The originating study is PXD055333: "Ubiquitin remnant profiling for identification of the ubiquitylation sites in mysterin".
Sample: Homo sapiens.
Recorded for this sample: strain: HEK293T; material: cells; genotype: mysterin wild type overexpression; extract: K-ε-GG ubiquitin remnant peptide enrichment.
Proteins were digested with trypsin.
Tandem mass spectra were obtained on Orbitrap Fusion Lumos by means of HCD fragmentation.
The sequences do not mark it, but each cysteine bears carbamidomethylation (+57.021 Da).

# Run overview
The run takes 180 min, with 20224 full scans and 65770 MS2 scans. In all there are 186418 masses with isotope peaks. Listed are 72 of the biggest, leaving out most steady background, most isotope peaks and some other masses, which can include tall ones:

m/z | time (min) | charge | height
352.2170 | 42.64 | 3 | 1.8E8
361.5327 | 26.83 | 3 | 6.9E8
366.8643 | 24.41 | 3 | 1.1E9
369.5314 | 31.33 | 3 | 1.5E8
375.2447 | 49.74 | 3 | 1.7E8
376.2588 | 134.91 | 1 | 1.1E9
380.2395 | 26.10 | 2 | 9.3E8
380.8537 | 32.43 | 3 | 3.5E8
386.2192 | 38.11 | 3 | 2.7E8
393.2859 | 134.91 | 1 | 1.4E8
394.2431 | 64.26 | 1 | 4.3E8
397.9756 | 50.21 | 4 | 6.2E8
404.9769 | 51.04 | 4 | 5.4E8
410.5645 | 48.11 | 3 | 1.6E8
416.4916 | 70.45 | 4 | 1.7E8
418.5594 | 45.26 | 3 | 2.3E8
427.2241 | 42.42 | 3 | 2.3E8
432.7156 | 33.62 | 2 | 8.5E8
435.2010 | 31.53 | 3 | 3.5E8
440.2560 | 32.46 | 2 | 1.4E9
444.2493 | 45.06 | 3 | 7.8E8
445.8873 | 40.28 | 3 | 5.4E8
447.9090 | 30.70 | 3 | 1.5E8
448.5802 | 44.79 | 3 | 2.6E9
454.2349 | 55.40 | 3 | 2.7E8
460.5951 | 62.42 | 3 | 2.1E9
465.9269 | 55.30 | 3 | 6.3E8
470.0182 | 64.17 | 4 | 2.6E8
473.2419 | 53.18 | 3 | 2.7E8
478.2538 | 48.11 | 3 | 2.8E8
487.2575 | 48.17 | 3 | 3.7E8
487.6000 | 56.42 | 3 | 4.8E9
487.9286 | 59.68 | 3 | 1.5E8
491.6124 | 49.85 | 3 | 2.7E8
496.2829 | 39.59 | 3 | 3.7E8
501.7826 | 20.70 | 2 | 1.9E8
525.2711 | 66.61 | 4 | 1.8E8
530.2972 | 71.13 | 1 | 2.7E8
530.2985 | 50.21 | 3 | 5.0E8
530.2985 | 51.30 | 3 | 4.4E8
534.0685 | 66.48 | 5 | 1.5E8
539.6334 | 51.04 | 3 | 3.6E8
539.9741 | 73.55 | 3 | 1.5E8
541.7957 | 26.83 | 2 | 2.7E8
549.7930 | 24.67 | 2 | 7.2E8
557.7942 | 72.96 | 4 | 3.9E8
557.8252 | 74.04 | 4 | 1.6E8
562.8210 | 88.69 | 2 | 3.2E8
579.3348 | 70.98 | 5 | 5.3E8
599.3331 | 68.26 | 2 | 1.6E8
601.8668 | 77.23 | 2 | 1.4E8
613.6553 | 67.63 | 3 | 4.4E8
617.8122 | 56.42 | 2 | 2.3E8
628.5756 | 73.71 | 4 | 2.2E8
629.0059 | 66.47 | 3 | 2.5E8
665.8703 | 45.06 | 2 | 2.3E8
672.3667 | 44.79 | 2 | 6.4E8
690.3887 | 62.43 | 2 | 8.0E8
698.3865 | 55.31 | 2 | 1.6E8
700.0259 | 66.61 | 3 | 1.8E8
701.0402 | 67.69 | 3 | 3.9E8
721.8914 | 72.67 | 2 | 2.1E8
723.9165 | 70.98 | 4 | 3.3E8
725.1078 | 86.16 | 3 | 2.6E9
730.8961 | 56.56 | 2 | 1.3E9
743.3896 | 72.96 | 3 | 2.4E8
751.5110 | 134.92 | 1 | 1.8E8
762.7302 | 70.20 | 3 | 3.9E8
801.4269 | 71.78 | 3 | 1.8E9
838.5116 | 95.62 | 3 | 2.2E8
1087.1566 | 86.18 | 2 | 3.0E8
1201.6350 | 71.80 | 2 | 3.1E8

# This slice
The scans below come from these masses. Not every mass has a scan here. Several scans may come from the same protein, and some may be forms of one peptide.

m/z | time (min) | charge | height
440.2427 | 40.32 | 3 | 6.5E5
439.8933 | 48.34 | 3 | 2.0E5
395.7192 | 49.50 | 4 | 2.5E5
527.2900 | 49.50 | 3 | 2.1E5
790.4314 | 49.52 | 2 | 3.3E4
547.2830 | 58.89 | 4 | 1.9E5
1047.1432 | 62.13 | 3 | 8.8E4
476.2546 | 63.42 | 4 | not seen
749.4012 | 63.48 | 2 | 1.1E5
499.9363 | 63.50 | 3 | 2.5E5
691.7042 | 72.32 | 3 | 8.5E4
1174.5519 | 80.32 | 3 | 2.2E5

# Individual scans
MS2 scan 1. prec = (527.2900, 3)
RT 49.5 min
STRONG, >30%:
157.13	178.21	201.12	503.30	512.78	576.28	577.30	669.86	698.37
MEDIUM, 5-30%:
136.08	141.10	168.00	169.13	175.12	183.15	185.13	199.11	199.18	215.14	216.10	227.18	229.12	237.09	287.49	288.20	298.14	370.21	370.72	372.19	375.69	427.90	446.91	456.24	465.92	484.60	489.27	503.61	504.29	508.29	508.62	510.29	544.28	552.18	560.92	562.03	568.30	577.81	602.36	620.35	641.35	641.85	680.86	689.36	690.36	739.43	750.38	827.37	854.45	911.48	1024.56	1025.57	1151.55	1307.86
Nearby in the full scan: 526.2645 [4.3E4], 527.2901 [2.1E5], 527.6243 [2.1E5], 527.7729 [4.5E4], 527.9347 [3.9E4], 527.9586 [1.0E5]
Proposed sequence: AIK[GG]ELGDHVTNLR, probability 0.99
Protein: Ferritin heavy chain (FTH1, P02794)
Peak assignments:
- y1, 175.12
- y2, 288.20
- y4, 503.30
- y5, 602.36
- y6, 739.43
- y6^2, 370.21
- y7, 854.45
- y8, 911.48
- y8^2, 456.24
- y9, 1024.56
- y9^2, 512.78
- y10^2, 577.30
- y11^2, 698.37
- y11^3, 465.92
- y12^3, 503.61
- b2, 185.13
- y10-H2O^2, 568.30
- y11-H2O^2, 689.36
- a2, 157.13
- int VT, 201.12
- int TN, 216.10
- int K[GG]E, 372.19

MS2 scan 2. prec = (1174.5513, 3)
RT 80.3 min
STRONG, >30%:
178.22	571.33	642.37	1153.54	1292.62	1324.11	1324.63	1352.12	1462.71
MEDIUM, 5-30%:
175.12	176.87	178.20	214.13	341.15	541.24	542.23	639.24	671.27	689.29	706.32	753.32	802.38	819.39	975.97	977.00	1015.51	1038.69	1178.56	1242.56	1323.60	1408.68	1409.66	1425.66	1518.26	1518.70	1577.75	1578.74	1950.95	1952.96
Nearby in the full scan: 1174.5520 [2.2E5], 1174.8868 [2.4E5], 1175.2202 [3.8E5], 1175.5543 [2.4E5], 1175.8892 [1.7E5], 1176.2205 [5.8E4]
Proposed sequence: NSSAQAFLGPENPEEPYLDGINYNCVAPGK[GG]R, probability 0.90
Protein: Structural maintenance of chromosomes protein 1A (SMC1A, Q14683)
Peak assignments:
- y1, 175.12
- y4, 571.33
- y5, 642.37
- y8, 1015.51
- y9, 1178.56
- y10, 1292.62
- y12, 1462.71
- y13, 1577.75
- y16, 1950.95
- y16^2, 975.97
- y19^2, 1153.54
- y22^2, 1323.60
- y23^2, 1352.12
- y24^2, 1408.68
- b7, 706.32
- b8, 819.39
- b6-H2O, 541.24
- b6-NH3, 542.23
- b7-NH3, 689.29
- b8-NH3, 802.38
- int PEN, 341.15
- y22^2+i, 1324.11

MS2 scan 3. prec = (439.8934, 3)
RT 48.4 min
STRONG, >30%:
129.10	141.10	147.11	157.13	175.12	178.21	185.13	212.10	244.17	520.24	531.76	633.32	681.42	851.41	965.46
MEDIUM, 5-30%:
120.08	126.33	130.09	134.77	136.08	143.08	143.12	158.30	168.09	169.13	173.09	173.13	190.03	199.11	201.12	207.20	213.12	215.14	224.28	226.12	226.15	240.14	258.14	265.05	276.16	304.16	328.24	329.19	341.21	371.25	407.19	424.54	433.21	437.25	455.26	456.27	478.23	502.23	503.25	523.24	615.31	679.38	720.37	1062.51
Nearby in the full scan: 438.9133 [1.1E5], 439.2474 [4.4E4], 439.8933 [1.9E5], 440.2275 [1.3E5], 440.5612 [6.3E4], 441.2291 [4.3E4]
Proposed sequence: IAAPNMK[GG]AMEK, probability 0.99
Protein: Structural maintenance of chromosomes protein 1A (SMC1A, Q14683)
Peak assignments:
- y1, 147.11
- y2, 276.16
- y3, 407.19
- y4, 478.23
- y5, 720.37
- y6, 851.41
- y7, 965.46
- y8, 1062.51
- y8^2, 531.76
- b2, 185.13
- y1-H2O, 129.10
- y1-NH3, 130.09
- y2-H2O, 258.14
- y8-NH3^2, 523.24
- a2, 157.13
- int AAP, 240.14

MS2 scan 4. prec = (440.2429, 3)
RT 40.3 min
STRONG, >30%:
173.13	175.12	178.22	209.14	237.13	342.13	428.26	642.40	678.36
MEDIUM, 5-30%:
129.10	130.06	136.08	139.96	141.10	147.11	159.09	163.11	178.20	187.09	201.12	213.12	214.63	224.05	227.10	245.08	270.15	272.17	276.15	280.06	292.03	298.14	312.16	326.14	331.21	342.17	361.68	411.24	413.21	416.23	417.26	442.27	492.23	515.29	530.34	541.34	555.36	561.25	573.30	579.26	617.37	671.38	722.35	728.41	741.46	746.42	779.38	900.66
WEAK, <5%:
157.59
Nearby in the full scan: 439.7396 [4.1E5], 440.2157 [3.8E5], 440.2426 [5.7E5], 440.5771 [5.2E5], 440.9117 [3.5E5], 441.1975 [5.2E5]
Proposed sequence: KAEIMESIK[GG]R, probability 0.90
Protein: Structural maintenance of chromosomes protein 1A (SMC1A, Q14683)
Peak assignments:
- y1, 175.12
- y2, 417.26
- y3, 530.34
- y4, 617.37
- y5, 746.42
- b4, 442.27
- b5, 573.30
- y5-H2O, 728.41
- b3-NH3, 312.16
- b4-NH3^2, 213.12

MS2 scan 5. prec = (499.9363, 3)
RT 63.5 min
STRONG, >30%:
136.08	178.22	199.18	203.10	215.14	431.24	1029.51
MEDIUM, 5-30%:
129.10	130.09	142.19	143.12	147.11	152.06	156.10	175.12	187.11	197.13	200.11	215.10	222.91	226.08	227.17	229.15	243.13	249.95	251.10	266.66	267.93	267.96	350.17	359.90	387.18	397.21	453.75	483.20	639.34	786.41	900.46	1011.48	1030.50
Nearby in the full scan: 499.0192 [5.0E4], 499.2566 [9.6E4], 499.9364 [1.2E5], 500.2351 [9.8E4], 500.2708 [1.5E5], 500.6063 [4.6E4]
Proposed sequence: LIEIENFK[GG]SYK, probability 0.99
Protein: Structural maintenance of chromosomes protein 1A (SMC1A, Q14683)
Peak assignments:
- y1, 147.11
- y3, 397.21
- y4, 639.34
- y5, 786.41
- y6, 900.46
- y7, 1029.51
- b2, 227.17
- y1-H2O, 129.10
- y1-NH3, 130.09
- y7-H2O, 1011.48
- a2, 199.18
- Imm-Y, 136.08

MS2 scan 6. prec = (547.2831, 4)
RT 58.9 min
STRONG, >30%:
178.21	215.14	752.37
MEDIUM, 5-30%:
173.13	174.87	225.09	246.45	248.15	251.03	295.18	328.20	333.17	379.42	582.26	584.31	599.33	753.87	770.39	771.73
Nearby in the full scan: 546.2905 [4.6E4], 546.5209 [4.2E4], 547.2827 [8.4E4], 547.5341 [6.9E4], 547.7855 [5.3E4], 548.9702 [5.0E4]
Proposed sequence: INNK[GG]VVQLHEYSEELEK, probability 0.90
Protein: Structural maintenance of chromosomes protein 1A (SMC1A, Q14683)
Peak assignments:
- y9^2, 582.26
- y12^2, 752.37
- b4, 584.31
- b12^2, 770.39

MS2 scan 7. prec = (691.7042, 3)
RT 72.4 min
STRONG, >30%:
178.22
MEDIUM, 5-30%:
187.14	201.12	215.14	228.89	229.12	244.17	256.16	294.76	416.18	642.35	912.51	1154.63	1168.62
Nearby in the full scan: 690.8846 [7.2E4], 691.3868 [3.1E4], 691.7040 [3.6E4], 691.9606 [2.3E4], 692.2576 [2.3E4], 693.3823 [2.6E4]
Proposed sequence: SLWTKSSK[GG]EESLPK[GG]PK, probability 0.25 / SLWTK[GG]SSKEESLPK[GG]PK, probability 0.05
Protein: MICOS complex subunit MIC27 (APOOL, Q6UXV4), if the peptide is right
Peak assignments, assuming the first:
- y2, 244.17
- y7, 912.51
- y9^2, 642.35
- b2, 201.12

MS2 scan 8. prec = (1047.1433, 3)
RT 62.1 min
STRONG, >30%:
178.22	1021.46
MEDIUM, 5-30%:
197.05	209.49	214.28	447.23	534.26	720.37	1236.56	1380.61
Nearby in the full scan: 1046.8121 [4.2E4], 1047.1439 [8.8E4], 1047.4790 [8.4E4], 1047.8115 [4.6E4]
Proposed sequence: LPLSK[GG]GTMDDISQEEGSSQGEDSVSGSQR via the M+1 peak, probability 0.60
Protein: Structural maintenance of chromosomes protein 1A (SMC1A, Q14683), if the peptide is right
Peak assignments:
- y4, 447.23
- y5, 534.26
- y7, 720.37
- y10, 1021.46
- y12, 1236.56
- y14, 1380.61

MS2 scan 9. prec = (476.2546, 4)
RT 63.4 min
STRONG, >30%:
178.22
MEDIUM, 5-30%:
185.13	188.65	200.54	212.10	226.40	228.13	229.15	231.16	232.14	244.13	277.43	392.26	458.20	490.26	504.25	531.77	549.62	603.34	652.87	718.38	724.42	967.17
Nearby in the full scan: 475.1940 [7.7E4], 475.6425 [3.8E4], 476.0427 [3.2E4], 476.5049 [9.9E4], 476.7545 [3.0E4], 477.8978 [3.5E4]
Proposed sequence: IAAPNMK[GG]AMEKLESVR, probability 0.50 / IAAPNMKAMEK[GG]LESVR, probability 0.40
Protein: Structural maintenance of chromosomes protein 1A (SMC1A, Q14683)
Peak assignments, assuming the first:
- y4, 490.26
- y5, 603.34
- y9^2, 531.77
- y11^2, 718.38
- y13^3, 549.62
- b2, 185.13

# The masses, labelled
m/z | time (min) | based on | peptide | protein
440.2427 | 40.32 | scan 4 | KAEIMESIK[GG]R | SMC1A
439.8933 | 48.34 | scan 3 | IAAPNMK[GG]AMEK | SMC1A
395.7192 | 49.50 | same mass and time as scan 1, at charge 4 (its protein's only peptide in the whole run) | AIK[GG]ELGDHVTNLR | FTH1 (rests on one peptide)
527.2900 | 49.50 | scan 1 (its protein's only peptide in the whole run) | AIK[GG]ELGDHVTNLR | FTH1 (rests on one peptide)
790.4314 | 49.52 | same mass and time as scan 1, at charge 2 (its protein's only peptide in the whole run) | AIK[GG]ELGDHVTNLR | FTH1 (rests on one peptide)
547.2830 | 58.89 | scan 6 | INNK[GG]VVQLHEYSEELEK | SMC1A
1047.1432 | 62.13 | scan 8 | LPLSK[GG]GTMDDISQEEGSSQGEDSVSGSQR via the M+1 peak (uncertain) | SMC1A, if the peptide is right
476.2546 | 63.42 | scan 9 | IAAPNMK[GG]AMEKLESVR (site uncertain) | SMC1A
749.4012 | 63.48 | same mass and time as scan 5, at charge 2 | LIEIENFK[GG]SYK | SMC1A
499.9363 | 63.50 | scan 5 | LIEIENFK[GG]SYK | SMC1A
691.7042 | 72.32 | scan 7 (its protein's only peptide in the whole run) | SLWTKSSK[GG]EESLPK[GG]PK (only a guess) | APOOL, if the peptide is right (rests on one peptide)
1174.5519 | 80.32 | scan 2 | NSSAQAFLGPENPEEPYLDGINYNCVAPGK[GG]R | SMC1A

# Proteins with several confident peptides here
- Scans 2, 3, 4, 5, 6 and 9: 6 peptides of Structural maintenance of chromosomes protein 1A (SMC1A, Q14683). These scans cover residues 6-16, 107-123, 500-509, 1020-1035 and 1091-1121 of its 1233 residues. Scan 8 may belong here too.